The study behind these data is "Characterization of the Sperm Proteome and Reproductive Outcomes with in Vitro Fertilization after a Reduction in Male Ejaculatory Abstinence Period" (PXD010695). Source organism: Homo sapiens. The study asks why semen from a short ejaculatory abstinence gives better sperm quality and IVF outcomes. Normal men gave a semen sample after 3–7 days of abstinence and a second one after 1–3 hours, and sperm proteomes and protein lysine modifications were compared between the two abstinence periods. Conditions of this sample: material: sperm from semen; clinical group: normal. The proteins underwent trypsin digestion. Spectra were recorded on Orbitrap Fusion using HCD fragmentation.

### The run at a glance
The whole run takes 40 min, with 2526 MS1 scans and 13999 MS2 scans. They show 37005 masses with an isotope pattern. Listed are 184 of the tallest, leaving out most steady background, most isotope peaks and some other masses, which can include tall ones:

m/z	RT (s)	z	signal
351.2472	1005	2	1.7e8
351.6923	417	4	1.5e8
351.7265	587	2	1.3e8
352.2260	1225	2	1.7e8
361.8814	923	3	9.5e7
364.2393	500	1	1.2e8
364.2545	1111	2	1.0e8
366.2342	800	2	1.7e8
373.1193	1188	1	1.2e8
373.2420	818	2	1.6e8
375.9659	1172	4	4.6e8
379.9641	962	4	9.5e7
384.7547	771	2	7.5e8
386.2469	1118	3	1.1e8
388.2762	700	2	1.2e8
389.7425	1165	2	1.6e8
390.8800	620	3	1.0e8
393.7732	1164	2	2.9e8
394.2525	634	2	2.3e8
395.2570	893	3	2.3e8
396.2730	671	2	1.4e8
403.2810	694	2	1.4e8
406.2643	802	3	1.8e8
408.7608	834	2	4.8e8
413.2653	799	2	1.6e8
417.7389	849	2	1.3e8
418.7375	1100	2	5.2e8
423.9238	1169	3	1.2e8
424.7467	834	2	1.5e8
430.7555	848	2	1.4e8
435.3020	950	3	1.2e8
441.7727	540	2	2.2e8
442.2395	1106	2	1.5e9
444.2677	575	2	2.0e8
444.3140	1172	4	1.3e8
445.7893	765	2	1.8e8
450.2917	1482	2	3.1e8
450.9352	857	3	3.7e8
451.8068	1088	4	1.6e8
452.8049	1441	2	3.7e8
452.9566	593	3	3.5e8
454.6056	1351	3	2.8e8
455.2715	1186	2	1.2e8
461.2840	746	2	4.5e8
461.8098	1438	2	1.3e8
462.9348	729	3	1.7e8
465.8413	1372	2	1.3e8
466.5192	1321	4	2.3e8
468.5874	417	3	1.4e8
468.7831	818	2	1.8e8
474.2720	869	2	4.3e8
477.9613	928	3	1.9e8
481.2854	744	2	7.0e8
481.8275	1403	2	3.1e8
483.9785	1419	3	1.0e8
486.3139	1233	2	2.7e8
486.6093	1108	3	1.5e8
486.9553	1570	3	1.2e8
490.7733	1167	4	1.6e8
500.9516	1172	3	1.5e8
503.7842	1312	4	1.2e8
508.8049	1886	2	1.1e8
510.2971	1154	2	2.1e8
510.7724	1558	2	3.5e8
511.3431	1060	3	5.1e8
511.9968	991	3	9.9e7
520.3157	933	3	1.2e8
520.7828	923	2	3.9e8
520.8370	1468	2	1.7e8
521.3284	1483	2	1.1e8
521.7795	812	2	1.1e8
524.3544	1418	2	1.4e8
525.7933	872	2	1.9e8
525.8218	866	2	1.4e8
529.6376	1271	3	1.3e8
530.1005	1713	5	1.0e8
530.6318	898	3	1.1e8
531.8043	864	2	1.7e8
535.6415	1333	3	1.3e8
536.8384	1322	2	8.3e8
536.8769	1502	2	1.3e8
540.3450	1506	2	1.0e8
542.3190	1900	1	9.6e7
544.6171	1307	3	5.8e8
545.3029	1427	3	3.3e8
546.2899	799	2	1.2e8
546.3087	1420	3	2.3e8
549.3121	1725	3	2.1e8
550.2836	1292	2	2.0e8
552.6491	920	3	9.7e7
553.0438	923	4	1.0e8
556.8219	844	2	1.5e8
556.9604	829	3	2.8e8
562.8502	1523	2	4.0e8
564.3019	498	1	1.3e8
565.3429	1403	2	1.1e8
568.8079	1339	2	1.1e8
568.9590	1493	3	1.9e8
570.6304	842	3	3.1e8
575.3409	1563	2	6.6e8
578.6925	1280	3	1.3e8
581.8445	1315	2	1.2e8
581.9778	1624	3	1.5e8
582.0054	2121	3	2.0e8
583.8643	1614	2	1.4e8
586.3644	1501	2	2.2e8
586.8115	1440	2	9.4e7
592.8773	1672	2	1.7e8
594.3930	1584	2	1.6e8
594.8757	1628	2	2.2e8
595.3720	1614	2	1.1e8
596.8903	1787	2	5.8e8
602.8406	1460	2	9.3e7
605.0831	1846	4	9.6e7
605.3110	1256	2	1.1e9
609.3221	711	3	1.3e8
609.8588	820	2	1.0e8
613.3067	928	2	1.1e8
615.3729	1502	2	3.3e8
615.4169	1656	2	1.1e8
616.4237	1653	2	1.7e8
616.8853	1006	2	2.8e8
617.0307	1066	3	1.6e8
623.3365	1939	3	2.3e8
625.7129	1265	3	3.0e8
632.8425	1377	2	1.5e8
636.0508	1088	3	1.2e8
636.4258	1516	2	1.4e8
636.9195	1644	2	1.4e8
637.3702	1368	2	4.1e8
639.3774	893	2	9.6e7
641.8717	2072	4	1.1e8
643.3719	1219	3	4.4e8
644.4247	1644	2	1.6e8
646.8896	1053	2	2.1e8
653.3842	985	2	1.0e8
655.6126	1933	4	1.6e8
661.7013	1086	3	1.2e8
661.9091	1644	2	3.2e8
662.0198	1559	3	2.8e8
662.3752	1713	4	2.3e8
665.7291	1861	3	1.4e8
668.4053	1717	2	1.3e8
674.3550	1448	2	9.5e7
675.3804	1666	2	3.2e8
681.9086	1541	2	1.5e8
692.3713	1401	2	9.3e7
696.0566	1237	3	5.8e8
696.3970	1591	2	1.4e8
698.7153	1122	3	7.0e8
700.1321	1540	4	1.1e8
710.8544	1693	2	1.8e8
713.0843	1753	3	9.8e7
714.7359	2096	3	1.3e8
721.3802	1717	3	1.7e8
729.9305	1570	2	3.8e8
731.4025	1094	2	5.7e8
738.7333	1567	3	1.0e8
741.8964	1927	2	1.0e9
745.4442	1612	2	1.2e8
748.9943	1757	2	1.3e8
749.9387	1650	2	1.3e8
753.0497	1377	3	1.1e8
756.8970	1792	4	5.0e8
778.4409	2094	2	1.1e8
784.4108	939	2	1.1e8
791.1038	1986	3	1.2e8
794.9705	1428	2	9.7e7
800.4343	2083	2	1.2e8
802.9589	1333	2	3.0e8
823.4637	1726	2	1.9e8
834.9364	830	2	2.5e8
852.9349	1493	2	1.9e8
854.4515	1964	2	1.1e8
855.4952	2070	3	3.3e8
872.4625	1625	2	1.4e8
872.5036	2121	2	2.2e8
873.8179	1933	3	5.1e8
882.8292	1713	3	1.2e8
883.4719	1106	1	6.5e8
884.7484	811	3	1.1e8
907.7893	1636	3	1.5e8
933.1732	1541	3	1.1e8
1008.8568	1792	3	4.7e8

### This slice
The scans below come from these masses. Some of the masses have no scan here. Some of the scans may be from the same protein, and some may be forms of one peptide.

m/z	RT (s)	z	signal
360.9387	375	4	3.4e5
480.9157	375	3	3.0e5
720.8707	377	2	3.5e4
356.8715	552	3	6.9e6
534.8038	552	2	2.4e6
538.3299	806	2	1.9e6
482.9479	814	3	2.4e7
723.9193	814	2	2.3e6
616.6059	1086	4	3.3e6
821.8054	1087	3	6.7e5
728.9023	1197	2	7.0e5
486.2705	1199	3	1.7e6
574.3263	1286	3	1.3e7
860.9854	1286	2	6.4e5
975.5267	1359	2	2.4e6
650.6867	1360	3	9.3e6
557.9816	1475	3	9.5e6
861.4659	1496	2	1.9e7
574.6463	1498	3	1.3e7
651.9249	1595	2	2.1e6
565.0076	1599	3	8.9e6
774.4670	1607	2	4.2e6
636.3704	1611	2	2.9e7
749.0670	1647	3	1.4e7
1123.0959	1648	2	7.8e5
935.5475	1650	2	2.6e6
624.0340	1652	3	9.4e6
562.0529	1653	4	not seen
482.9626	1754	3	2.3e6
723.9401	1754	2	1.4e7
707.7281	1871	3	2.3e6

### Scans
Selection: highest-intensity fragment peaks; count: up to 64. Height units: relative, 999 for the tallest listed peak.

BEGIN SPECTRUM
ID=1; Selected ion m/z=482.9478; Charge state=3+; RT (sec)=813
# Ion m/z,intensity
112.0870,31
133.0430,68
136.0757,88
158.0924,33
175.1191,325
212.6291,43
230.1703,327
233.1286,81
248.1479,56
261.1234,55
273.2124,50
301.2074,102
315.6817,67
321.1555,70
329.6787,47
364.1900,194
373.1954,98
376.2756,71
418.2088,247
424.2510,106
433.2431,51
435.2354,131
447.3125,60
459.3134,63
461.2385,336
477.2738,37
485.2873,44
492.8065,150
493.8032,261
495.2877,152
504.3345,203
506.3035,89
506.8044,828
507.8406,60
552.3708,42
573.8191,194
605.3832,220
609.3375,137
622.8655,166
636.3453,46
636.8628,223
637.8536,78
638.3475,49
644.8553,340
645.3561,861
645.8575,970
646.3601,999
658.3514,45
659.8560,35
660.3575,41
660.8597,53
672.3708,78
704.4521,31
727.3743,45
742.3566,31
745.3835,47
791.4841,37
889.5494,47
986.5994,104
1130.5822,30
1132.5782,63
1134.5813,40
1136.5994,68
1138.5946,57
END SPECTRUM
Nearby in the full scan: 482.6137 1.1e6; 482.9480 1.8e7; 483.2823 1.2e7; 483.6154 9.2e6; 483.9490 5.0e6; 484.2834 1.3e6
Fragment assignments: y1 +R (175.1191) | y3 +PY (435.2354) | y5 +PK(+229.16) (889.5494) | y6 +P (986.5994) | y6 2+ (493.8032) | y7 2+ +C(+57.02) (573.8191) | b1 +(+229.16)-A (301.2074) | b2 +C(+57.02) (461.2385) | b5 2+ +PPK(+229.16) (506.8044) | b7 2+ +PY (636.8628) | y1-NH3 (158.0924) | y2-NH3 (321.1555) | y3-NH3 (418.2088) | y6-NH3 2+ (485.2873) | a1 (273.2124) | a2 (433.2431) | precursor-NH3 3+ (477.2738) | internal-PPK(+229.16) (552.3708) | R-NH3 immonium (112.0870) | C(cam) immonium (133.0430) | Y immonium (136.0757) | tag ion (230.1703)
Peptide matches:
1. (+229.16)-AC(+57.02)PPK(+229.16)PYR, very strong, 99%
Source protein: Dynein axonemal heavy chain 8 (DNAH8, Q96JB1)

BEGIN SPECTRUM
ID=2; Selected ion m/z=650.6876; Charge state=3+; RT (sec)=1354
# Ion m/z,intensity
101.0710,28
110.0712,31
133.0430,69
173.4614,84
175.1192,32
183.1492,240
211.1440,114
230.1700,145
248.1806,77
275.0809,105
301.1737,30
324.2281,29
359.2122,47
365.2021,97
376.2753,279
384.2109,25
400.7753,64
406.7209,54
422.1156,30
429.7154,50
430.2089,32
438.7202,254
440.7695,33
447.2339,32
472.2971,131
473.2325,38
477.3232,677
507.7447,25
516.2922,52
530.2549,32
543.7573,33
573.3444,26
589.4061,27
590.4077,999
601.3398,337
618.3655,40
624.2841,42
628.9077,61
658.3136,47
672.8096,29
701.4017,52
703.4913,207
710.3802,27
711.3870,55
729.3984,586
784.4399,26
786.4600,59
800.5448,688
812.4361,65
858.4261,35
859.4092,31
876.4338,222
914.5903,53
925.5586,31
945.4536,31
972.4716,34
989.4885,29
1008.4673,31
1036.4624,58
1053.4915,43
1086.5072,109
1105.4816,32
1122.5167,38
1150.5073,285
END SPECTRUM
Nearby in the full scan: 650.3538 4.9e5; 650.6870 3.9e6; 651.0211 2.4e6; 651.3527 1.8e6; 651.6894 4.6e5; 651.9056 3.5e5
Fragment assignments: y1 +K(+229.16) (376.2753) | y2 +T (477.3232) | y3 +I (590.4077) | y4 +I (703.4913) | y5 +P (800.5448) | y5 2+ (400.7753) | y6 +N (914.5903) | b1 +(+229.16)-E (359.2122) | b2 +L (472.2971) | b3 +E (601.3398) | b4 +Q (729.3984) | b5 +M(+15.99) (876.4338) | b6 +C(+57.02) (1036.4624) | b7 +N (1150.5073) | b4-H2O (711.3870) | b5-CH4SO (812.4361) | b5-H2O (858.4261) | b5-NH3 (859.4092) | b6-CH4SO (972.4716) | b7-CH4SO (1086.5072) | a3 (573.3444) | a4 (701.4017) | a6 (1008.4673) | a7 (1122.5167) | internal-PI-CO (183.1492) | internal-PI (211.1440) | internal-C(+57.02)N (275.0809) | internal-PII (324.2281) | internal-M(+15.99)C(+57.02)N (422.1156) | Q immonium (101.0710) | C(cam) immonium (133.0430) | tag ion (230.1700)
Peptide matches:
1. (+229.16)-ELEQM(+15.99)C(+57.02)NPIITK(+229.16), very strong, 99%
Source protein: Heat shock 70 kDa protein 1-like (HSPA1L, P34931)

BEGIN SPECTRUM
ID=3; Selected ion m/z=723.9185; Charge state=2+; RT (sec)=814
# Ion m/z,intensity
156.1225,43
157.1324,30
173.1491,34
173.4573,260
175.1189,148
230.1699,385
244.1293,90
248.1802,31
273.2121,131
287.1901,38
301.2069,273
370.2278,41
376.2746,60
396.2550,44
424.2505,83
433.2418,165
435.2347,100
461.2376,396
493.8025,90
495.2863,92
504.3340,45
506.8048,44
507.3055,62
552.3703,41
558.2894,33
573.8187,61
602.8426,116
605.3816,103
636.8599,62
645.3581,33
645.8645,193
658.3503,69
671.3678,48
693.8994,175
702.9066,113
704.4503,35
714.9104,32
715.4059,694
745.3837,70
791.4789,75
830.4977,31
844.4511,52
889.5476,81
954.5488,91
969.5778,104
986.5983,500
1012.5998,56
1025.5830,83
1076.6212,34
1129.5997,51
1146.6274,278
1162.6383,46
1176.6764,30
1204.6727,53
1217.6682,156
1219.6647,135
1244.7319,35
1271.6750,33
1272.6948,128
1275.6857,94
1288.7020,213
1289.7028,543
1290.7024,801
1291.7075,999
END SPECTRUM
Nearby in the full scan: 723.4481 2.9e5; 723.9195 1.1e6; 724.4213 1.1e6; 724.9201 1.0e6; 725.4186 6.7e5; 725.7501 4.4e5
The same neutral mass as scan 1, at another charge and at about the same time. The peaks in common include that scan's b5 2+, b7 2+, y1, y3, y5, y6, y6 2+ and y7 2+.
Fragment assignments: y1 +R (175.1189) | y3 +PY (435.2347) | y5 +PK(+229.16) (889.5476) | y6 +P (986.5983) | y6 2+ (493.8025) | y7 +C(+57.02) (1146.6274) | y7 2+ (573.8187) | b1 +(+229.16)-A (301.2069) | b2 +C(+57.02) (461.2376) | b3 +P (558.2894) | b5 +PK(+229.16) (1012.5998) | b5 2+ (506.8048) | b7 2+ +PY (636.8599) | y6-NH3 (969.5778) | y7-NH3 (1129.5997) | a1 (273.2121) | a2 (433.2418) | precursor-H2O 2+ (714.9104) | precursor-NH3 2+ (715.4059) | internal-PPK(+229.16) (552.3703) | tag ion (230.1699)
Peptide matches:
1. (+229.16)-AC(+57.02)PPK(+229.16)PYR, strong, 95%
Source protein: Dynein axonemal heavy chain 8 (DNAH8, Q96JB1)

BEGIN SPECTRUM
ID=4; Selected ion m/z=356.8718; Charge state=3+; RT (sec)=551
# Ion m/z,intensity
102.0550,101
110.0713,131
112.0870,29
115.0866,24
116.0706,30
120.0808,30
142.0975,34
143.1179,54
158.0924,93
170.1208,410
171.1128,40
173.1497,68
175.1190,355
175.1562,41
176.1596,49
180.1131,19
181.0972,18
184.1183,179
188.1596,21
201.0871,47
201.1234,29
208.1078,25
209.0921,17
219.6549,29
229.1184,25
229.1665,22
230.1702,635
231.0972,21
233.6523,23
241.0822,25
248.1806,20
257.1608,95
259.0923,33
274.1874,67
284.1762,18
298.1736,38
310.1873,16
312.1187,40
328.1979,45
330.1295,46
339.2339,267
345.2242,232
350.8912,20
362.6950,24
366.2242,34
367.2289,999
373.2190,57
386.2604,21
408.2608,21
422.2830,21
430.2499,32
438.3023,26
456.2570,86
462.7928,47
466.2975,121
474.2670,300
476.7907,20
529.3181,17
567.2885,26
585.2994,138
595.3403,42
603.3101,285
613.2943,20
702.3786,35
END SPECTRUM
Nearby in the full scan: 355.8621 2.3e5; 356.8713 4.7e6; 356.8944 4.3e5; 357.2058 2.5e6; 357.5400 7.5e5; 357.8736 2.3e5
Fragment assignments: y1 +R (175.1190) | y2 +V (274.1874) | y3 +A (345.2242) | y4 +E (474.2670) | y5 +E (603.3101) | y6 +V (702.3786) | b1 +(+229.16)-H (367.2289) | b1 2+ (184.1183) | b2 +V (466.2975) | b2 2+ (233.6523) | b3 +E (595.3403) | b3 2+ (298.1736) | b4 2+ +E (362.6950) | y1-NH3 (158.0924) | y2-NH3 (257.1608) | y3-NH3 (328.1979) | y4-H2O (456.2570) | y5-H2O (585.2994) | a1 (339.2339) | a2 (438.3023) | internal-AV-CO (143.1179) | internal-AV (171.1128) | internal-EA (201.0871) | internal-VE-CO (201.1234) | internal-VE (229.1184) | internal-EE-CO (231.0972) | internal-EE-H2O (241.0822) | internal-EE (259.0923) | internal-EEA-H2O (312.1187) | internal-EEA (330.1295) | E immonium (102.0550) | H immonium (110.0713) | R-NH3 immonium (112.0870) | tag ion (230.1702)
Peptide matches:
1. (+229.16)-HVEEAVR, very strong, 99%
Source protein: Dynein axonemal heavy chain 8 (DNAH8, Q96JB1)

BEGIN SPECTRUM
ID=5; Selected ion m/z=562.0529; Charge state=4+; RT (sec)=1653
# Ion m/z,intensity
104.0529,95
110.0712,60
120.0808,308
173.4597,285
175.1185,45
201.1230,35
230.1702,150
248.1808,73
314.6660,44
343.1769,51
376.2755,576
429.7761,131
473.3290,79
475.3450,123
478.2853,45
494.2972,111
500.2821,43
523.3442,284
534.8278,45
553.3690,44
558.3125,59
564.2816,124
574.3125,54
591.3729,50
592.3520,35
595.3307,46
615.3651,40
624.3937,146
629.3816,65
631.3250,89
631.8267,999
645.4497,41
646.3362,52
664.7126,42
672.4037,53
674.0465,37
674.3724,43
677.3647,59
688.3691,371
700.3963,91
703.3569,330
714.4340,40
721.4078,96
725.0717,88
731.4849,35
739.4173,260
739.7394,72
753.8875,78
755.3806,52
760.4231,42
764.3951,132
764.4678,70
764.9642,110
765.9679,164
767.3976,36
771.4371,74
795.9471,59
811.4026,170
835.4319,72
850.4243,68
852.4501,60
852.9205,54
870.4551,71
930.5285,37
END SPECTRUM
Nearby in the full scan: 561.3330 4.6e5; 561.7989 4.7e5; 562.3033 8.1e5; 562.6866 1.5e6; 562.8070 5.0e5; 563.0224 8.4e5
Fragment assignments: y1 +K(+229.16) (376.2755) | y2 +F (523.3442) | y3 +T (624.3937) | y4 +D (739.4173) | y5 +M (870.4551) | b4 2+ (429.7761) | b5 2+ +E (494.2972) | b6 2+ +C(+57.02) (574.3125) | b7 2+ +D (631.8267) | b8 2+ +I (688.3691) | b9 2+ +M (753.8875) | b10 2+ +D (811.4026) | y4-H2O (721.4078) | y5-H2O (852.4501) | b11-H2O 2+ (852.9205) | M immonium (104.0529) | F immonium (120.0808) | tag ion (230.1702)
Peptide matches:
1. (+229.16)-VGDK(+229.16)EC(+57.02)DIMDTFK(+229.16), very strong, 99%
Source protein: Dynein axonemal heavy chain 8 (DNAH8, Q96JB1)
Looks chimeric with: (+229.16)-SLQAMVAHELSNR, 3+, precursor 562.31. Ions: y1 (175.1185) | b4 (629.3816) | y6 (755.3806) | b5 (760.4231) | b7 (930.5285)

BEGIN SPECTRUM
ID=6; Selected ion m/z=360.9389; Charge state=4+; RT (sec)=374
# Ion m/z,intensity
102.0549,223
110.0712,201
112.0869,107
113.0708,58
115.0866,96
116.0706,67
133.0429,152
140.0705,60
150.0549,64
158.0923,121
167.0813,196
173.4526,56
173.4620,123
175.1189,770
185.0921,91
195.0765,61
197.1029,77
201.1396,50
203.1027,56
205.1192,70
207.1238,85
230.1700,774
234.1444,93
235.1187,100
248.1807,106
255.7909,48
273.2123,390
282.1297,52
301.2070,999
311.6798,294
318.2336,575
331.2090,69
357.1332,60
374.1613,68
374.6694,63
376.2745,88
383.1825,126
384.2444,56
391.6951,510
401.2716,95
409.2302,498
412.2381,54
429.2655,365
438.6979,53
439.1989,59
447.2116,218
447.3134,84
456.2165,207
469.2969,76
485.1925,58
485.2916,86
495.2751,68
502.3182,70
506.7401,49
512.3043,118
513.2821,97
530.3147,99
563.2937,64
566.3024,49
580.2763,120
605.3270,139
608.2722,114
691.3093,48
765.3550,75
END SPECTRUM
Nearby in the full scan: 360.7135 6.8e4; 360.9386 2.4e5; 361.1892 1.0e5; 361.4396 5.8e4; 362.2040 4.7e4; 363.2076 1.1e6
Fragment assignments: y1 +R (175.1189) | y3 +PH (409.2302) | y3 2+ (205.1192) | y5 2+ +GR (311.6798) | y6 2+ +C(+57.02) (391.6951) | y7 2+ +E (456.2165) | y8 2+ +T (506.7401) | b1 +(+229.16)-A (301.2070) | b2 +Q (429.2655) | b3 +T (530.3147) | y1-NH3 (158.0923) | y5-NH3 (605.3270) | y6-NH3 (765.3550) | y6-NH3 2+ (383.1825) | y7-H2O 2+ (447.2116) | b2-NH3 (412.2381) | b3-H2O (512.3043) | b3-NH3 (513.2821) | a1 (273.2123) | a2 (401.2716) | a3 (502.3182) | internal-PH-CO (207.1238) | internal-PH (235.1187) | internal-C(+57.02)GR (374.1613) | E immonium (102.0549) | H immonium (110.0712) | R-NH3 immonium (112.0869) | C(cam) immonium (133.0429) | tag ion (230.1700)
Peptide matches:
1. (+229.16)-AQTEC(+57.02)GRPHR, very strong, 99%
Source protein: Dynein axonemal heavy chain 8 (DNAH8, Q96JB1)

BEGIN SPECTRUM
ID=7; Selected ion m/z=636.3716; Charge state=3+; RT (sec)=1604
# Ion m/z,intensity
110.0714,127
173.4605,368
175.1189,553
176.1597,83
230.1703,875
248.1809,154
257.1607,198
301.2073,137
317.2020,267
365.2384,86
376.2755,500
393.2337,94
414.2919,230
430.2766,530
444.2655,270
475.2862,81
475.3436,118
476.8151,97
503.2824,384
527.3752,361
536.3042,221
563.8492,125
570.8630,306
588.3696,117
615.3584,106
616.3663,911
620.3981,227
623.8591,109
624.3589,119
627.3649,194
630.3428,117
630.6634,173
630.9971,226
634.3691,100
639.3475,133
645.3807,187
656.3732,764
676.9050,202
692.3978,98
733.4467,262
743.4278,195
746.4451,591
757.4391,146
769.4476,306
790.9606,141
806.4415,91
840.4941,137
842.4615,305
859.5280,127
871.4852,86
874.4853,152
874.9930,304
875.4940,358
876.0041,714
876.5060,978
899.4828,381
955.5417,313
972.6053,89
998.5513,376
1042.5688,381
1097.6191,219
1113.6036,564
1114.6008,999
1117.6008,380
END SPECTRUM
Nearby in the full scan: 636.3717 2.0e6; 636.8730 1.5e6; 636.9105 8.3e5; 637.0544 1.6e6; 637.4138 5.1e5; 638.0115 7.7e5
Fragment assignments: -
Peptide matches: no peptide assigned
Seems to contain ions of: (+229.16)-SWIPEGVVR, 2+, precursor 636.37. Ions: y1 (175.1189) | y4 (430.2766) | b2 (503.2824) | b3 (616.3663) | y6 (656.3732) | b5 (842.4615) | b6 (899.4828) | y8 (955.5417) | b7 (998.5513) | b8 (1097.6191)

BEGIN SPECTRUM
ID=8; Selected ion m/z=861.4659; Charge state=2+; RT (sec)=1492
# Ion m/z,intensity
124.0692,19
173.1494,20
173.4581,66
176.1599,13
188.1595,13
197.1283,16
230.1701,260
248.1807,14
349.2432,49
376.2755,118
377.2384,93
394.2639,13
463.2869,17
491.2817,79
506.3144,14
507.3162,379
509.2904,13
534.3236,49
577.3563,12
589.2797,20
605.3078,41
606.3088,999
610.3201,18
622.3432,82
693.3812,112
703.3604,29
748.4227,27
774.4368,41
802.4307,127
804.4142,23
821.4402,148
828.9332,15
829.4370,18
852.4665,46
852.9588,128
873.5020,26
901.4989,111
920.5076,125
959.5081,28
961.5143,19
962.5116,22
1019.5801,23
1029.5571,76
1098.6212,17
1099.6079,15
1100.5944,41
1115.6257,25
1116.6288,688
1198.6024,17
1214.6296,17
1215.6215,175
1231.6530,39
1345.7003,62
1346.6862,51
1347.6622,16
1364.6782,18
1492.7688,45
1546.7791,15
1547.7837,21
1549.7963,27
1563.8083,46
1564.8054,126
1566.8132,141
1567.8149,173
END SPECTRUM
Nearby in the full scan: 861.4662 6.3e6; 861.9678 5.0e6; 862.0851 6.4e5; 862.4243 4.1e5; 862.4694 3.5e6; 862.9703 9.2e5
Fragment assignments: y1 +K(+229.16) (376.2755) | y2 +M (507.3162) | y3 +D (622.3432) | y4 +A (693.3812) | y5 +Q (821.4402) | y6 +V (920.5076) | y7 +V (1019.5801) | y8 +P (1116.6288) | y9 +D (1231.6530) | y10 +N (1345.7003) | b1 +(+229.16)-F (377.2384) | b2 +N (491.2817) | b3 +D (606.3088) | b4 +P (703.3604) | b5 +V (802.4307) | b6 +V (901.4989) | b7 +Q (1029.5571) | b8 +A (1100.5944) | b9 +D (1215.6215) | y5-NH3 (804.4142) | y8-H2O (1098.6212) | y8-NH3 (1099.6079) | y9-NH3 (1214.6296) | b3-NH3 (589.2797) | b9-NH3 (1198.6024) | a1 (349.2432) | a2 (463.2869) | a5 (774.4368) | a6 (873.5020) | precursor-H2O 2+ (852.4665) | precursor-NH3 2+ (852.9588) | internal-PV (197.1283) | internal-PVVQAD (610.3201) | tag ion (230.1701)
Peptide matches:
1. (+229.16)-FNDPVVQADMK(+229.16), very strong, 99%
Source protein: Heat shock 70 kDa protein 1-like (HSPA1L, P34931)

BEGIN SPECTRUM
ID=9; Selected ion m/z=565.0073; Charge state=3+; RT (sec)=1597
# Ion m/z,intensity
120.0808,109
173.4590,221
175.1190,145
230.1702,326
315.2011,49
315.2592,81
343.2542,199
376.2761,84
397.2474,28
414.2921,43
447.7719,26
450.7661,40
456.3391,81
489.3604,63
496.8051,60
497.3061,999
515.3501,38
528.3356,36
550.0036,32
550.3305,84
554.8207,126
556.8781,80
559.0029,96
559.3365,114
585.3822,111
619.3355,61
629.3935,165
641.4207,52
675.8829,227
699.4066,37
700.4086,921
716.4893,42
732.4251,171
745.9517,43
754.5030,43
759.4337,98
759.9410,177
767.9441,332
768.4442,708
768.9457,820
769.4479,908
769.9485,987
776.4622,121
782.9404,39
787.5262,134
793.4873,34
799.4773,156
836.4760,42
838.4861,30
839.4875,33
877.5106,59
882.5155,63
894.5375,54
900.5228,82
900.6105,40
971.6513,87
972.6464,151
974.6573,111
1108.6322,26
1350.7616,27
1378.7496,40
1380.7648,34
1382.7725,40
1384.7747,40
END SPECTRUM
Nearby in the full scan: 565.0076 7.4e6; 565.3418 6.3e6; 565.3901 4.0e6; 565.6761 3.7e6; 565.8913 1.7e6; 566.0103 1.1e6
Fragment assignments: y1 +R (175.1190) | y4 +FNK(+229.16) (793.4873) | y4 2+ (397.2474) | y5 +T (894.5375) | y5 2+ (447.7719) | y6 2+ +V (497.3061) | y7 +D (1108.6322) | y7 2+ (554.8207) | y8 2+ +E (619.3355) | y9 +L (1350.7616) | y9 2+ (675.8829) | b1 +(+229.16)-L (343.2542) | b2 +L (456.3391) | b3 +E (585.3822) | b4 +D (700.4086) | b5 +V (799.4773) | b6 +T (900.5228) | y2-NH3 (515.3501) | y3-NH3 (629.3935) | y3-NH3 2+ (315.2011) | y4-NH3 (776.4622) | y5-NH3 (877.5106) | b6-H2O (882.5155) | a1 (315.2592) | precursor-H2O 3+ (559.0029) | precursor-NH3 3+ (559.3365) | F immonium (120.0808) | tag ion (230.1702)
Peptide matches:
1. (+229.16)-LLEDVTFNK(+229.16)R, very strong, 99%
Source protein: Dynein axonemal heavy chain 8 (DNAH8, Q96JB1)

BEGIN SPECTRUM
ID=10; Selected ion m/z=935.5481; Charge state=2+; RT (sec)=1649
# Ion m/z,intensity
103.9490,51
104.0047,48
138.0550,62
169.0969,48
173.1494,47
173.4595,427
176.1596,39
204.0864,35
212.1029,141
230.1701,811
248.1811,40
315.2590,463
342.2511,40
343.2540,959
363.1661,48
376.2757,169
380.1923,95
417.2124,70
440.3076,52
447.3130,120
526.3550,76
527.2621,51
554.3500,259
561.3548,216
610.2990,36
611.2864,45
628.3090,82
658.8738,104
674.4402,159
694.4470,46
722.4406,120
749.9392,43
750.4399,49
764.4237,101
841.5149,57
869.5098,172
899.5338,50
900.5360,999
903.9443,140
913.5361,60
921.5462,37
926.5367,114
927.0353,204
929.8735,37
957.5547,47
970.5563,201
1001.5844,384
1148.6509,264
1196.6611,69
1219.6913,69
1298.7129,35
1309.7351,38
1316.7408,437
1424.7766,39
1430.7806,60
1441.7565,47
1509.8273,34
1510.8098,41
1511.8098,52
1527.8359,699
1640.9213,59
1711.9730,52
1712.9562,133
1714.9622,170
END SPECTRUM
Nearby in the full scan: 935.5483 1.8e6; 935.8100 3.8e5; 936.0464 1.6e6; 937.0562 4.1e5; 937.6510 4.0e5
Fragment assignments: y1 +K(+229.16) (376.2757) | y2 +A (447.3130) | y3 +N (561.3548) | y4 +I (674.4402) | y6 +PE (900.5360) | y7 +T (1001.5844) | y8 +F (1148.6509) | y9 +A (1219.6913) | y10 +P (1316.7408) | y10 2+ (658.8738) | y11 +N (1430.7806) | y12 +P (1527.8359) | y12 2+ (764.4237) | b1 +(+229.16)-L (343.2540) | b2 +P (440.3076) | b3 +N (554.3500) | b5 +PA (722.4406) | b6 +F (869.5098) | b7 +T (970.5563) | b9 +PE (1196.6611) | b10 +I (1309.7351) | y12-H2O (1509.8273) | y12-NH3 (1510.8098) | a1 (315.2590) | a3 (526.3550) | a5 (694.4470) | a6 (841.5149) | precursor-H2O 2+ (926.5367) | precursor-NH3 2+ (927.0353) | internal-PA (169.0969) | internal-PN (212.1029) | internal-PNPA (380.1923) | internal-PAFT (417.2124) | internal-PNPAF (527.2621) | internal-PNPAFT (628.3090) | tag ion (230.1701) | y12-NH3 M+1 (1511.8098)
Peptide matches:
1. (+229.16)-LPNPAFTPEINAK(+229.16), very strong, 99%
Source protein: Dynein axonemal heavy chain 8 (DNAH8, Q96JB1)

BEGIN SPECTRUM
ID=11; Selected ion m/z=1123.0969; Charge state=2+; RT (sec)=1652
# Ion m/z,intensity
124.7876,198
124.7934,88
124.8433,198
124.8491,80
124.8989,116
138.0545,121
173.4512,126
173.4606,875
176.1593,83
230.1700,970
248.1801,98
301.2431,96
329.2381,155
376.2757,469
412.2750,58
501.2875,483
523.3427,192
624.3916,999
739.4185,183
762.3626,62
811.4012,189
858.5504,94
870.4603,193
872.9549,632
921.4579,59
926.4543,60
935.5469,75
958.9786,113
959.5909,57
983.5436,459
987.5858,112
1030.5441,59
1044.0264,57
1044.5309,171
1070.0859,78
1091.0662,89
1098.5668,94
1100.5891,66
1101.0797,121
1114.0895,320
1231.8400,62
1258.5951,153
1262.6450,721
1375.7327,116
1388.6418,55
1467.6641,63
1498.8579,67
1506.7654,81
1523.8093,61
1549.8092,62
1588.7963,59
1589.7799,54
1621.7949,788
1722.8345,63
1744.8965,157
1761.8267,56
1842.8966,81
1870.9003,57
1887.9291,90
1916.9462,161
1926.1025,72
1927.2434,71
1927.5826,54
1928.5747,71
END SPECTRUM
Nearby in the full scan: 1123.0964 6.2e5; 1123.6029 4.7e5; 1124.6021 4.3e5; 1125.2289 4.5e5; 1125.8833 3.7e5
Same neutral mass as scan 5, at another charge and at about the same time. The peaks in common include scan 5's b10 2+, y1, y2, y3, y4 and y5.
Fragment assignments: y1 +K(+229.16) (376.2757) | y2 +F (523.3427) | y3 +T (624.3916) | y4 +D (739.4185) | y5 +M (870.4603) | y6 +I (983.5436) | y7 +D (1098.5668) | y8 +C(+57.02) (1258.5951) | y10 +K(+229.16)E (1744.8965) | y10 2+ (872.9549) | y12 +GD (1916.9462) | y12 2+ (958.9786) | b1 +(+229.16)-V (329.2381) | b3 +GD (501.2875) | b4 +K(+229.16) (858.5504) | b5 +E (987.5858) | b7 +C(+57.02)D (1262.6450) | b8 +I (1375.7327) | b9 +M (1506.7654) | b10 +D (1621.7949) | b10 2+ (811.4012) | b11 +T (1722.8345) | y11-NH3 (1842.8966) | y11-H2O 2+ (921.4579) | b12-H2O 2+ (926.4543) | a1 (301.2431) | a5 (959.5909) | precursor-H2O 2+ (1114.0895) | internal-DK(+229.16)EC(+57.02) (762.3626) | tag ion (230.1700)
Peptide matches:
1. (+229.16)-VGDK(+229.16)EC(+57.02)DIMDTFK(+229.16), very strong, 99%
Source protein: Dynein axonemal heavy chain 8 (DNAH8, Q96JB1)

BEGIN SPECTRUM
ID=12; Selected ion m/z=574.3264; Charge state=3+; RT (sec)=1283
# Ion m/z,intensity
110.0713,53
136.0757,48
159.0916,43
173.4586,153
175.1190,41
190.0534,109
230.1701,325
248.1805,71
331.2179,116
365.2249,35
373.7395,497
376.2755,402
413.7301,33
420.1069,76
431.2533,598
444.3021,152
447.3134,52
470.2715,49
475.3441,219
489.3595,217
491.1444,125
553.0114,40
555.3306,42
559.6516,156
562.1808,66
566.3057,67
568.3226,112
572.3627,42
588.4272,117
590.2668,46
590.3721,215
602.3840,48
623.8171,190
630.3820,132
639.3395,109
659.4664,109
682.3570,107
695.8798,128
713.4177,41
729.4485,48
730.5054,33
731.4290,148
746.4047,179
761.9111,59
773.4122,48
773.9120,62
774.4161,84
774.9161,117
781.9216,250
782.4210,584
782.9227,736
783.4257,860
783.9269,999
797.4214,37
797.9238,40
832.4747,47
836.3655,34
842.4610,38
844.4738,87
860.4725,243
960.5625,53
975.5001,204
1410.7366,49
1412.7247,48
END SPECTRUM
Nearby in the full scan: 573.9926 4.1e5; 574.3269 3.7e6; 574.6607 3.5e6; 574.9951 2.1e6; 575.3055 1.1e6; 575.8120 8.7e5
Fragment assignments: y1 +K(+229.16) (376.2755) | y2 +V (475.3441) | y3 +D (590.3721) | y4 2+ +R (373.7395) | y5 2+ +D (431.2533) | y8 2+ +WTE (639.3395) | y9 2+ +L (695.8798) | b1 +(+229.16)-T (331.2179) | b2 +L (444.3021) | b3 +W (630.3820) | b4 +T (731.4290) | b5 +E (860.4725) | b6 +D (975.5001) | b7 2+ +R (566.3057) | b8 2+ +D (623.8171) | y3-H2O (572.3627) | y4-NH3 (729.4485) | y4-NH3 2+ (365.2249) | y5-NH3 (844.4738) | b4-H2O (713.4177) | b5-H2O (842.4610) | a3 (602.3840) | a5 (832.4747) | precursor-H2O 3+ (568.3226) | W immonium (159.0916) | tag ion (230.1701)
Peptide matches:
1. (+229.16)-TLWTEDRDVK(+229.16), very strong, 99%
Source protein: Dynein axonemal heavy chain 8 (DNAH8, Q96JB1)

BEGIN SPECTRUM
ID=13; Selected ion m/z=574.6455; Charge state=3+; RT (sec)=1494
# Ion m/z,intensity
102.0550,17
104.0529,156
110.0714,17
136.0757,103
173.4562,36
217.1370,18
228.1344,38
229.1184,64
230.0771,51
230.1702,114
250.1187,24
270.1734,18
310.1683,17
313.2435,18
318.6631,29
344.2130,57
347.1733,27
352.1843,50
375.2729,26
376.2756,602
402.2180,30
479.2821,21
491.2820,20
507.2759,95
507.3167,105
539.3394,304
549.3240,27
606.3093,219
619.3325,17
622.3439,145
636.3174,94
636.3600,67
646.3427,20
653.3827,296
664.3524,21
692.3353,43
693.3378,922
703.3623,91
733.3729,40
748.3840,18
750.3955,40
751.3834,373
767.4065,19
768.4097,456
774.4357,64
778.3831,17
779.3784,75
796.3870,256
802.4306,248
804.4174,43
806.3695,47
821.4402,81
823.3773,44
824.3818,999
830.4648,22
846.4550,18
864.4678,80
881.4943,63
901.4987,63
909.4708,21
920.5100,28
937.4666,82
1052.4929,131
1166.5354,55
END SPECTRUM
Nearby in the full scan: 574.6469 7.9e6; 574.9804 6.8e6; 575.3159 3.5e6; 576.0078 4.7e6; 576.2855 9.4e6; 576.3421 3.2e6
The same neutral mass as scan 8, in a different charge state and at about the same time. The peaks in common include that scan's b4, b5, b6, y1, y2, y3, y5 and y6.
Fragment assignments: y1 +K(+229.16) (376.2756) | y2 +M (507.3167) | y3 +D (622.3439) | y5 +QA (821.4402) | y6 +V (920.5100) | b2 +(+229.16)-FN (491.2820) | b3 +D (606.3093) | b4 +P (703.3623) | b5 +V (802.4306) | b6 +V (901.4987) | y5-NH3 (804.4174) | y5-H2O 2+ (402.2180) | y10-H2O 2+ (664.3524) | a5 (774.4357) | M immonium (104.0529) | tag ion (230.1702)
Peptide matches:
1. (+229.16)-FNDPVVQADMK(+229.16), strong, 85%
Source protein: Heat shock 70 kDa protein 1-like (HSPA1L, P34931)

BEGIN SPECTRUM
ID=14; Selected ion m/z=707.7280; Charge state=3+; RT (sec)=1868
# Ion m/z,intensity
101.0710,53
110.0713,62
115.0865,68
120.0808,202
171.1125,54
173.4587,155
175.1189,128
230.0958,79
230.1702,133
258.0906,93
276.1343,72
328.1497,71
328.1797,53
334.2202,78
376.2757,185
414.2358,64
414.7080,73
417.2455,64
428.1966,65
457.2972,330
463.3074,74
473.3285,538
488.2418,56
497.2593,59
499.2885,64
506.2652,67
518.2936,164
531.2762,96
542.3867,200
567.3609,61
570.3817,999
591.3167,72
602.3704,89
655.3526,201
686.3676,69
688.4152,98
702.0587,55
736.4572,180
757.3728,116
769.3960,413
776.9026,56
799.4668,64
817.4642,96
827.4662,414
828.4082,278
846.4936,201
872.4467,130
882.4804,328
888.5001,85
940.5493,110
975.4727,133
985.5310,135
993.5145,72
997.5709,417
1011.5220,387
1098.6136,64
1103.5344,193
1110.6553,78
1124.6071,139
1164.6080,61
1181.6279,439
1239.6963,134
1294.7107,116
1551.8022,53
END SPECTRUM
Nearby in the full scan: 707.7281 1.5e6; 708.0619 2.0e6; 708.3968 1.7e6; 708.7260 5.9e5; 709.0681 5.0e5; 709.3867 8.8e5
Fragment assignments: y1 +R (175.1189) | y3 +IE (417.2455) | y4 +T (518.2936) | y5 +H (655.3526) | y5 2+ (328.1797) | y6 +N (769.3960) | y7 +I (882.4804) | y8 +E (1011.5220) | y8 2+ (506.2652) | y9 +L (1124.6071) | y10 +G (1181.6279) | y10 2+ (591.3167) | y11 +L (1294.7107) | y13 +PC(+57.02) (1551.8022) | b2 +(+229.16)-LN (457.2972) | b3 +I (570.3817) | b5 +PC(+57.02) (827.4662) | b6 +L (940.5493) | b7 +G (997.5709) | b8 +L (1110.6553) | b9 +E (1239.6963) | y8-H2O (993.5145) | y8-H2O 2+ (497.2593) | y10-NH3 (1164.6080) | a3 (542.3867) | a5 (799.4668) | precursor-NH3 3+ (702.0587) | internal-LG (171.1125) | internal-PC(+57.02)-CO (230.0958) | internal-PC(+57.02) (258.0906) | internal-PC(+57.02)LG (428.1966) | H immonium (110.0713) | tag ion (230.1702)
Peptide matches:
1. (+229.16)-LNIPC(+57.02)LGLEINHTIER, very strong, 99%
Source protein: Dynein axonemal heavy chain 8 (DNAH8, Q96JB1)

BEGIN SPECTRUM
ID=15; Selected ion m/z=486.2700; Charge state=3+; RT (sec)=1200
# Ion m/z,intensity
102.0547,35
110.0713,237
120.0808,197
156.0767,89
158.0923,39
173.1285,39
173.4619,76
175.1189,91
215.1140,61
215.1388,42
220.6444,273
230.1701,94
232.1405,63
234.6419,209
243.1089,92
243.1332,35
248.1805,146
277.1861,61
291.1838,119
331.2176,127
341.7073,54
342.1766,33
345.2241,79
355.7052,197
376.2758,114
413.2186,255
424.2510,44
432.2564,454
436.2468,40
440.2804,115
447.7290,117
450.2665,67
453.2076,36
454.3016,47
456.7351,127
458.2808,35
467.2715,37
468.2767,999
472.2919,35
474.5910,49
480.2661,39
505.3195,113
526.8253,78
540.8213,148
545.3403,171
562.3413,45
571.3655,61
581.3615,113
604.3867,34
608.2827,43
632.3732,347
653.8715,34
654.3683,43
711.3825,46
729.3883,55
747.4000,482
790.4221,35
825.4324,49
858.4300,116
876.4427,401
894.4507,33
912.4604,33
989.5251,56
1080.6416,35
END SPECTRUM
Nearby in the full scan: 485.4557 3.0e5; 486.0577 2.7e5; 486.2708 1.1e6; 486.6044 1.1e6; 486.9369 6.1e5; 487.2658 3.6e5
Fragment assignments: y1 +R (175.1189) | y2 +G (232.1405) | y3 +L (345.2241) | y4 +S (432.2564) | y5 +L (545.3403) | y6 +S (632.3732) | y7 +D (747.4000) | y8 +E (876.4427) | y9 +L (989.5251) | b1 +(+229.16)-T (331.2176) | b2 +H (468.2767) | b2 2+ (234.6419) | b3 +L (581.3615) | b3 2+ (291.1838) | b4 2+ +E (355.7052) | b5 +D (825.4324) | b5 2+ (413.2186) | b6 +S (912.4604) | b6 2+ (456.7351) | y1-NH3 (158.0923) | y2-NH3 (215.1140) | y7-H2O (729.3883) | y8-H2O (858.4300) | b2-H2O (450.2665) | b6-H2O (894.4507) | b6-H2O 2+ (447.7290) | a2 (440.2804) | precursor-H2O 3+ (480.2661) | internal-LE-CO (215.1388) | internal-LE (243.1332) | E immonium (102.0547) | H immonium (110.0713) | tag ion (230.1701)
Peptide matches:
1. (+229.16)-THLEDSLSLGR, very strong, 99%
Source protein: Dynein axonemal heavy chain 8 (DNAH8, Q96JB1)

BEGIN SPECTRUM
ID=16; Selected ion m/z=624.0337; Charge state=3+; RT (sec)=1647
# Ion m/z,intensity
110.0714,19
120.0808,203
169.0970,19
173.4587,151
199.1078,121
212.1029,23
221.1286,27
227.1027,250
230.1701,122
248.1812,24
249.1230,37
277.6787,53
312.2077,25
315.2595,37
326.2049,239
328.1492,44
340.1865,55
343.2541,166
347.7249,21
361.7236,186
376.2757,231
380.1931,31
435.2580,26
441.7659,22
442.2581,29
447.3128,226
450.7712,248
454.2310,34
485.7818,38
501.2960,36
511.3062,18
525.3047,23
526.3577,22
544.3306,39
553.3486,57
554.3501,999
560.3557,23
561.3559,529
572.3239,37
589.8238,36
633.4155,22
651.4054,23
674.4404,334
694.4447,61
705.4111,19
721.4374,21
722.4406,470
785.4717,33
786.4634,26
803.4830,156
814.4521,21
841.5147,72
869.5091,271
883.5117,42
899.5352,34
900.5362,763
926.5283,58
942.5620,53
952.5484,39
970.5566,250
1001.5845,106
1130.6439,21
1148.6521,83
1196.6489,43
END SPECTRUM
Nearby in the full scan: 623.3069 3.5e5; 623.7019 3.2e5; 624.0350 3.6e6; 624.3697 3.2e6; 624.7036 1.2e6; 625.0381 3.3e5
Same neutral mass as scan 10, in a different charge state and at about the same time. Recurring here: scan 10's b9, y1, y2, y3, y4, y6, y7 and y8.
Fragment assignments: y1 +K(+229.16) (376.2757) | y2 +A (447.3128) | y3 +N (561.3559) | y4 +I (674.4404) | y5 +E (803.4830) | y6 +P (900.5362) | y6 2+ (450.7712) | y7 +T (1001.5845) | y7 2+ (501.2960) | y8 +F (1148.6521) | b1 +(+229.16)-L (343.2541) | b3 +PN (554.3501) | b4 +P (651.4054) | b5 +A (722.4406) | b6 +F (869.5091) | b7 +T (970.5566) | b9 +PE (1196.6489) | y3-NH3 (544.3306) | y5-H2O (785.4717) | y5-NH3 (786.4634) | y6-NH3 (883.5117) | y6-H2O 2+ (441.7659) | y6-NH3 2+ (442.2581) | y8-H2O (1130.6439) | b5-NH3 (705.4111) | b7-H2O (952.5484) | a1 (315.2595) | a3 (526.3577) | a5 (694.4447) | a6 (841.5147) | a7 (942.5620) | internal-PA (169.0970) | internal-TP (199.1078) | internal-PN (212.1029) | internal-FT-CO (221.1286) | internal-PE (227.1027) | internal-FT (249.1230) | internal-TPE (328.1492) | internal-PEI (340.1865) | internal-PNPA (380.1931) | internal-PEIN (454.2310) | F immonium (120.0808) | tag ion (230.1701)
Peptide matches:
1. (+229.16)-LPNPAFTPEINAK(+229.16), very strong, 99%
Source protein: Dynein axonemal heavy chain 8 (DNAH8, Q96JB1)

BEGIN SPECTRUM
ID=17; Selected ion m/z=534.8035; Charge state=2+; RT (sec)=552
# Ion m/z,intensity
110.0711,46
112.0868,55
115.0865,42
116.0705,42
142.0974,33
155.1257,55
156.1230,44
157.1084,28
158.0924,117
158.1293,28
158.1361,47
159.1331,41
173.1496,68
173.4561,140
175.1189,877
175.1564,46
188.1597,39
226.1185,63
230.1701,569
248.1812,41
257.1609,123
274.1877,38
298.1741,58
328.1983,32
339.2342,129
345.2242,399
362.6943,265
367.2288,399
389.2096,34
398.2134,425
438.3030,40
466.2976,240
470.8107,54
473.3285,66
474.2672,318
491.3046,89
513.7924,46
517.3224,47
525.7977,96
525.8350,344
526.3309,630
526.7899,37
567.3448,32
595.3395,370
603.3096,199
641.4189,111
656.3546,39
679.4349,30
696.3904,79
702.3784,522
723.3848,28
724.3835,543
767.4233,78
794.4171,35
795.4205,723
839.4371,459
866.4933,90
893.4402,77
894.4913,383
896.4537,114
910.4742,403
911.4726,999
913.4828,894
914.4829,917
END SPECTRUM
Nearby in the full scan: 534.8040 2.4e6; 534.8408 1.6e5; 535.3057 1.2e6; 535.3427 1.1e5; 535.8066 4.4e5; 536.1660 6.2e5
The same neutral mass as scan 4, at another charge and at about the same time. Recurring here: scan 4's b3, b4 2+, y1, y2, y3, y4, y5 and y6.
Fragment assignments: y1 +R (175.1189) | y2 +V (274.1877) | y3 +A (345.2242) | y4 +E (474.2672) | y5 +E (603.3096) | y6 +V (702.3784) | b1 +(+229.16)-H (367.2288) | b2 +V (466.2976) | b3 +E (595.3395) | b4 +E (724.3835) | b4 2+ (362.6943) | b5 +A (795.4205) | b5 2+ (398.2134) | b6 +V (894.4913) | y1-H2O (157.1084) | y1-NH3 (158.0924) | y2-NH3 (257.1609) | y3-NH3 (328.1983) | b5-H2O 2+ (389.2096) | a1 (339.2342) | a2 (438.3030) | a3 (567.3448) | a4 (696.3904) | a5 (767.4233) | a6 (866.4933) | precursor-H2O 2+ (525.7977) | H immonium (110.0711) | R-NH3 immonium (112.0868) | tag ion (230.1701)
Peptide matches:
1. (+229.16)-HVEEAVR, very strong, 99%
Source protein: Dynein axonemal heavy chain 8 (DNAH8, Q96JB1)

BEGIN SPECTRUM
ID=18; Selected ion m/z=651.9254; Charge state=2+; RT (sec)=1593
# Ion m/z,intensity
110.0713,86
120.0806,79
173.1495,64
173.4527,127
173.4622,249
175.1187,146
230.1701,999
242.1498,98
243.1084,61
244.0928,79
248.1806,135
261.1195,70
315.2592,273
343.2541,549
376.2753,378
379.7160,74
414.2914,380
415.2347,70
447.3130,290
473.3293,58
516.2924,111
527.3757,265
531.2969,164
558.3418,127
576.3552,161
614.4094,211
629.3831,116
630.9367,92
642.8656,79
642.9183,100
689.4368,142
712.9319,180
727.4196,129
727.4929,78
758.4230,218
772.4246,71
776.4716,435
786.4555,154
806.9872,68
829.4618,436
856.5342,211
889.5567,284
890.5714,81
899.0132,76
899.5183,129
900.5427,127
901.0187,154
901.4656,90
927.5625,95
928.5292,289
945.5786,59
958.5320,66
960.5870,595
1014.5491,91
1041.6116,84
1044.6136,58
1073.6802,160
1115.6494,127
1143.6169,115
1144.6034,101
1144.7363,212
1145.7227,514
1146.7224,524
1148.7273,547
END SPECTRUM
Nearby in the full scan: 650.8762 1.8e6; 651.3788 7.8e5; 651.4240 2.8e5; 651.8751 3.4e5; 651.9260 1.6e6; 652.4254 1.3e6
Fragment assignments: y1 +K(+229.16) (376.2753) | y2 +A (447.3130) | y3 +E (576.3552) | y4 +I (689.4368) | y5 +S (776.4716) | y6 +L (889.5567) | y7 +A (960.5870) | b1 +(+229.16)-L (343.2541) | b2 +A (414.2914) | b3 +L (527.3757) | b4 +S (614.4094) | b5 +I (727.4929) | b6 +E (856.5342) | b7 +A (927.5625) | y3-H2O (558.3418) | a1 (315.2592) | precursor-H2O 2+ (642.9183) | tag ion (230.1701)
Peptide matches:
1. (+229.16)-LALSIEAK(+229.16), very strong, 99%
Source protein: Dynein axonemal heavy chain 8 (DNAH8, Q96JB1)

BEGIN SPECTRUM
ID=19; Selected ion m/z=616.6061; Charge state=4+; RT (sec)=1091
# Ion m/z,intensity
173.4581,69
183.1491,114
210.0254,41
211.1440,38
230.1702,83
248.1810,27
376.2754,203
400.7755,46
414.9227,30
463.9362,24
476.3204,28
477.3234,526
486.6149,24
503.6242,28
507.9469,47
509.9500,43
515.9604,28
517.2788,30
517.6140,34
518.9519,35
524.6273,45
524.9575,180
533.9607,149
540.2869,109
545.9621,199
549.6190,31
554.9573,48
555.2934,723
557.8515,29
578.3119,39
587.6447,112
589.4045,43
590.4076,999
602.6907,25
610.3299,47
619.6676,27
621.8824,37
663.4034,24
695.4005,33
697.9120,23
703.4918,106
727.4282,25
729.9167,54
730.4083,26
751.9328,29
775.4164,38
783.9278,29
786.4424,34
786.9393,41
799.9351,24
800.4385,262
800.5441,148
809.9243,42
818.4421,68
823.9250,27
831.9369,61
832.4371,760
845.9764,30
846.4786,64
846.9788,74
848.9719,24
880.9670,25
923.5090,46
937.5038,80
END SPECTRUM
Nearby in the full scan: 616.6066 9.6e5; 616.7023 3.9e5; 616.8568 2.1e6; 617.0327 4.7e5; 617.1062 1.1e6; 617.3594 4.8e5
Relative to scan 2, the neutral mass is about 513.35 Da heavier. The peaks in common include scan 2's y1, y2, y3, y4, y5 and y5 2+.
Fragment assignments: y1 +K(+229.16) (376.2754) | y2 +T (477.3234) | y3 +I (590.4076) | y4 +I (703.4918) | y5 +P (800.5441) | y5 2+ (400.7755) | b5 2+ (557.8515) | b6 2+ +Q (621.8824) | b6 3+ (414.9227) | b7 2+ +M(+15.99) (695.4005) | b7 3+ (463.9362) | b8 2+ +C(+57.02) (775.4164) | b8 3+ (517.2788) | b9 2+ +N (832.4371) | b9 3+ (555.2934) | b10 2+ +P (880.9670) | b10 3+ (587.6447) | b11 2+ +I (937.5038) | b9-NH3 2+ (823.9250) | internal-PI-CO (183.1491) | internal-PI (211.1440) | tag ion (230.1702) | b8 3+ M+1 (517.6140)
Peptide matches:
1. (+229.16)-RK(+229.16)ELEQM(+15.99)C(+57.02)NPIITK(+229.16), very strong, 99%
Source protein: Heat shock 70 kDa protein 1-like (HSPA1L, P34931)

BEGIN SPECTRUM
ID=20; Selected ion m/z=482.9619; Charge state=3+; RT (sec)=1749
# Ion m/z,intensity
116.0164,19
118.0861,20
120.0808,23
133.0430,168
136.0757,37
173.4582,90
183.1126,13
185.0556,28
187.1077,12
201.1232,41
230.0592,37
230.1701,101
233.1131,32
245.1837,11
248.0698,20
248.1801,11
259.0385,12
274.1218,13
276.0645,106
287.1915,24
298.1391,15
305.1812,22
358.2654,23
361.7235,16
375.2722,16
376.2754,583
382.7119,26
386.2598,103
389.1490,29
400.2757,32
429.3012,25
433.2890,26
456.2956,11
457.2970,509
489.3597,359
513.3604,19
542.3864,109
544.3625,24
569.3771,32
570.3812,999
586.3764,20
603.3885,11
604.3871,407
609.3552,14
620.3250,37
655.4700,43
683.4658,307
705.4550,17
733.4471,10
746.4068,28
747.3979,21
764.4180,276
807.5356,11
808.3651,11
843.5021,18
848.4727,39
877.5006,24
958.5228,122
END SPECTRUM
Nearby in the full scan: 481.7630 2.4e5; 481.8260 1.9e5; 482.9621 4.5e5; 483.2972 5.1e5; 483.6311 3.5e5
Fragment assignments: y1 +K(+229.16) (376.2754) | y2 +I (489.3597) | y2 2+ (245.1837) | y3 +D (604.3871) | y4 +C(+57.02) (764.4180) | y4 2+ (382.7119) | y5 +L (877.5006) | b1 +(+229.16)-G (287.1915) | b2 +V (386.2598) | b3 +A (457.2970) | b4 +L (570.3812) | b5 +L (683.4658) | b6 +C(+57.02) (843.5021) | b7 +D (958.5228) | y3-H2O (586.3764) | y4-H2O (746.4068) | y4-NH3 (747.3979) | a2 (358.2654) | a3 (429.3012) | a4 (542.3864) | a5 (655.4700) | internal-C(+57.02)D-CO (248.0698) | internal-LC(+57.02) (274.1218) | internal-C(+57.02)D (276.0645) | internal-LC(+57.02)D (389.1490) | C(cam) immonium (133.0430) | tag ion (230.1701)
Peptide matches:
1. (+229.16)-GVALLC(+57.02)DIK(+229.16), very strong, 99%
Source protein: Dynein axonemal heavy chain 8 (DNAH8, Q96JB1)

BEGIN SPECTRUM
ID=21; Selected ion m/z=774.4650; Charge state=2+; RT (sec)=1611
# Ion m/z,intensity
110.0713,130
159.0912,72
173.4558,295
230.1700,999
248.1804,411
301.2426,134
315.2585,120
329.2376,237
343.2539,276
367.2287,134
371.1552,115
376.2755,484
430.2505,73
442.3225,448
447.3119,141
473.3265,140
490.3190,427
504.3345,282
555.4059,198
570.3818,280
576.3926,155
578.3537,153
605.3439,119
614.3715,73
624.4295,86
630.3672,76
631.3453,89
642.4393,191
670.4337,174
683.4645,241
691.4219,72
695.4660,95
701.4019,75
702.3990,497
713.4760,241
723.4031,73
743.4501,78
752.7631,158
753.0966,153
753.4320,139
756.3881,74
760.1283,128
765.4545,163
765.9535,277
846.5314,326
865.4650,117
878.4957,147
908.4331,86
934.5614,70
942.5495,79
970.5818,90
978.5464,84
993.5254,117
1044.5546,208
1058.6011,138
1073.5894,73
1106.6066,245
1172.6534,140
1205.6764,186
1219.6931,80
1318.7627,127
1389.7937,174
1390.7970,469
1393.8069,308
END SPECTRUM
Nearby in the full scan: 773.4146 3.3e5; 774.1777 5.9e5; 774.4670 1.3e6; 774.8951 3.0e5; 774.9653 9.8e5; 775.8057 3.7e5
Fragment assignments: y1 +K(+229.16) (376.2755) | y2 +A (447.3119) | y3 +M (578.3537) | y6 +NSV (878.4957) | y7 +D (993.5254) | y8 +L (1106.6066) | y9 +V (1205.6764) | b1 +(+229.16)-I (343.2539) | b2 +V (442.3225) | b3 +L (555.4059) | b4 +D (670.4337) | b7 +NSV (970.5818) | b9 +MA (1172.6534) | a1 (315.2585) | a4 (642.4393) | precursor-H2O 2+ (765.4545) | precursor-NH3 2+ (765.9535) | tag ion (230.1700)
Peptide matches:
1. (+229.16)-IVLDNSVMAK(+229.16), very strong, 99%
Source protein: Dynein axonemal heavy chain 8 (DNAH8, Q96JB1)

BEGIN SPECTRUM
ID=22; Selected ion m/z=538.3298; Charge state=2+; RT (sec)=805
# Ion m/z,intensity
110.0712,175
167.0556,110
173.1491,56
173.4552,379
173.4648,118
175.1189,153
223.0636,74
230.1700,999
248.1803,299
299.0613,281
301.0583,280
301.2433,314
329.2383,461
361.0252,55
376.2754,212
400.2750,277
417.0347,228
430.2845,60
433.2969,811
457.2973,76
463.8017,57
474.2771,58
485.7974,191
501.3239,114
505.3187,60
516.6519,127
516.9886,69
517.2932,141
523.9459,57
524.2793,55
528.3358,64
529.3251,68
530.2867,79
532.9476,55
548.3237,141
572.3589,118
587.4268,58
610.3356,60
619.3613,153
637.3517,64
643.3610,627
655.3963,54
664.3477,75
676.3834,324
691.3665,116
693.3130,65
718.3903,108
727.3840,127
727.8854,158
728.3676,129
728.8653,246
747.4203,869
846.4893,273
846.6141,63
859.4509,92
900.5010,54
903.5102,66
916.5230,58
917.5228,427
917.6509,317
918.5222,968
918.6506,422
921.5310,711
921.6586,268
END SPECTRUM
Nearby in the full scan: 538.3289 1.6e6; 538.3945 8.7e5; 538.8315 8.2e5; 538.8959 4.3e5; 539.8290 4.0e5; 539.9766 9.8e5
Fragment assignments: y1 +K(+229.16) (376.2754) | y2 +G (433.2969) | y3 +D (548.3237) | y4 +A (619.3613) | y5 +G (676.3834) | y6 +A (747.4203) | b1 +(+229.16)-V (329.2383) | b2 +A (400.2750) | b3 +G (457.2973) | b4 +A (528.3358) | b5 +D (643.3610) | a1 (301.2433) | precursor-H2O 2+ (529.3251) | tag ion (230.1700)
Peptide matches:
1. (+229.16)-VAGADGK(+229.16), very strong, 99%
Source protein: Dynein axonemal heavy chain 8 (DNAH8, Q96JB1)

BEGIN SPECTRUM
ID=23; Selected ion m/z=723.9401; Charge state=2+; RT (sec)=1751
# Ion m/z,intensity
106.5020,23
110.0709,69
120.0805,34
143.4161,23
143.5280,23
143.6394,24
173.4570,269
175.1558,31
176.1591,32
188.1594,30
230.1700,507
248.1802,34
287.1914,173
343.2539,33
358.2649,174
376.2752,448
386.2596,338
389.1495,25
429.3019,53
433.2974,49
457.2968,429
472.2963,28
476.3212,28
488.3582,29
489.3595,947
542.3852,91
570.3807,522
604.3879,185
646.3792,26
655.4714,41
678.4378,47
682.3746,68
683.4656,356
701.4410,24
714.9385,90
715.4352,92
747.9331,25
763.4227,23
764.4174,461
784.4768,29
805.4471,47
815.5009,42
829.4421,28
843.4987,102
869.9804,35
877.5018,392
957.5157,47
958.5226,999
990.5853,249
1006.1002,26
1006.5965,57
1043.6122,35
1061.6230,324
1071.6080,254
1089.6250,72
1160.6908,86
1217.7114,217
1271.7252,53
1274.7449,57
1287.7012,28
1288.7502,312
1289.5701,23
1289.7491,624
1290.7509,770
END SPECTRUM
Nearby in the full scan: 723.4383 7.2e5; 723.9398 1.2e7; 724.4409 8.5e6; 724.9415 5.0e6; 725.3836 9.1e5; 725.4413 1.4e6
The same neutral mass as scan 20, at another charge and at about the same time. Shared peaks include that scan's b5, b6, b7, y1, y2, y3, y4 and y5.
Fragment assignments: y1 +K(+229.16) (376.2752) | y2 +I (489.3595) | y3 +D (604.3879) | y4 +C(+57.02) (764.4174) | y5 +L (877.5018) | y6 +L (990.5853) | y7 +A (1061.6230) | y8 +V (1160.6908) | b1 +(+229.16)-G (287.1914) | b2 +V (386.2596) | b3 +A (457.2968) | b4 +L (570.3807) | b5 +L (683.4656) | b6 +C(+57.02) (843.4987) | b7 +D (958.5226) | b8 +I (1071.6080) | y7-H2O (1043.6122) | a2 (358.2649) | a3 (429.3019) | a4 (542.3852) | a5 (655.4714) | a6 (815.5009) | precursor-H2O 2+ (714.9385) | internal-LC(+57.02)D (389.1495) | tag ion (230.1700) | precursor-H2O 2+ M+1 (715.4352)
Peptide matches:
1. (+229.16)-GVALLC(+57.02)DIK(+229.16), very strong, 99%
Source protein: Dynein axonemal heavy chain 8 (DNAH8, Q96JB1)

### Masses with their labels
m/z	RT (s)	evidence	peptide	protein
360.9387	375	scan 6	(+229.16)-AQTEC(+57.02)GRPHR	DNAH8
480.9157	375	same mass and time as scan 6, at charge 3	(+229.16)-AQTEC(+57.02)GRPHR	DNAH8
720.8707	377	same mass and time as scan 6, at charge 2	(+229.16)-AQTEC(+57.02)GRPHR	DNAH8
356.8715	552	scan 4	(+229.16)-HVEEAVR	DNAH8
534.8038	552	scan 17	(+229.16)-HVEEAVR	DNAH8
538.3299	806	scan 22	(+229.16)-VAGADGK(+229.16)	DNAH8
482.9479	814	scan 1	(+229.16)-AC(+57.02)PPK(+229.16)PYR	DNAH8
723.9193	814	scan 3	(+229.16)-AC(+57.02)PPK(+229.16)PYR	DNAH8
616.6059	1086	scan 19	(+229.16)-RK(+229.16)ELEQM(+15.99)C(+57.02)NPIITK(+229.16)	HSPA1L
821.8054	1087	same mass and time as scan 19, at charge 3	(+229.16)-RK(+229.16)ELEQM(+15.99)C(+57.02)NPIITK(+229.16)	HSPA1L
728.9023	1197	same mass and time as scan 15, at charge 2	(+229.16)-THLEDSLSLGR	DNAH8
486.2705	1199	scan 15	(+229.16)-THLEDSLSLGR	DNAH8
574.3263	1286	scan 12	(+229.16)-TLWTEDRDVK(+229.16)	DNAH8
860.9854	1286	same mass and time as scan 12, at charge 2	(+229.16)-TLWTEDRDVK(+229.16)	DNAH8
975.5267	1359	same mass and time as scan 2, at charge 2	(+229.16)-ELEQM(+15.99)C(+57.02)NPIITK(+229.16)	HSPA1L
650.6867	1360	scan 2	(+229.16)-ELEQM(+15.99)C(+57.02)NPIITK(+229.16)	HSPA1L
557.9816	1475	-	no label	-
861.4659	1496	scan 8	(+229.16)-FNDPVVQADMK(+229.16)	HSPA1L
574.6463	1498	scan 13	(+229.16)-FNDPVVQADMK(+229.16)	HSPA1L
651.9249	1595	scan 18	(+229.16)-LALSIEAK(+229.16)	DNAH8
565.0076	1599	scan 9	(+229.16)-LLEDVTFNK(+229.16)R	DNAH8
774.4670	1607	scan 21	(+229.16)-IVLDNSVMAK(+229.16)	DNAH8
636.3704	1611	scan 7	no label	-
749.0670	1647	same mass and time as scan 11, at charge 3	(+229.16)-VGDK(+229.16)EC(+57.02)DIMDTFK(+229.16)	DNAH8
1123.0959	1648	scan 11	(+229.16)-VGDK(+229.16)EC(+57.02)DIMDTFK(+229.16)	DNAH8
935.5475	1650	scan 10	(+229.16)-LPNPAFTPEINAK(+229.16)	DNAH8
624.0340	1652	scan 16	(+229.16)-LPNPAFTPEINAK(+229.16)	DNAH8
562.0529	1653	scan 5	(+229.16)-VGDK(+229.16)EC(+57.02)DIMDTFK(+229.16)	DNAH8
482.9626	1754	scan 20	(+229.16)-GVALLC(+57.02)DIK(+229.16)	DNAH8
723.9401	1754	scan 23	(+229.16)-GVALLC(+57.02)DIK(+229.16)	DNAH8
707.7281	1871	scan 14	(+229.16)-LNIPC(+57.02)LGLEINHTIER	DNAH8

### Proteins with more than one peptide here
- Scans 1, 3, 4, 5, 6, 9, 10, 11, 12, 14, 15, 16, 17, 18, 20, 21, 22 and 23: 13 peptides of Dynein axonemal heavy chain 8 (DNAH8, Q96JB1). These scans cover residues 467-482, 766-772, 1012-1021, 1070-1077, 1639-1648, 2144-2153, 2865-2871, 3500-3510, 3544-3556, 3563-3575, 3611-3620, 3794-3801 and 4482-4490 of its 4490 residues.
- Scans 2, 8, 13 and 19: 3 peptides of Heat shock 70 kDa protein 1-like (HSPA1L, P34931). These scans cover residues 80-90 and 598-611 of its 641 residues.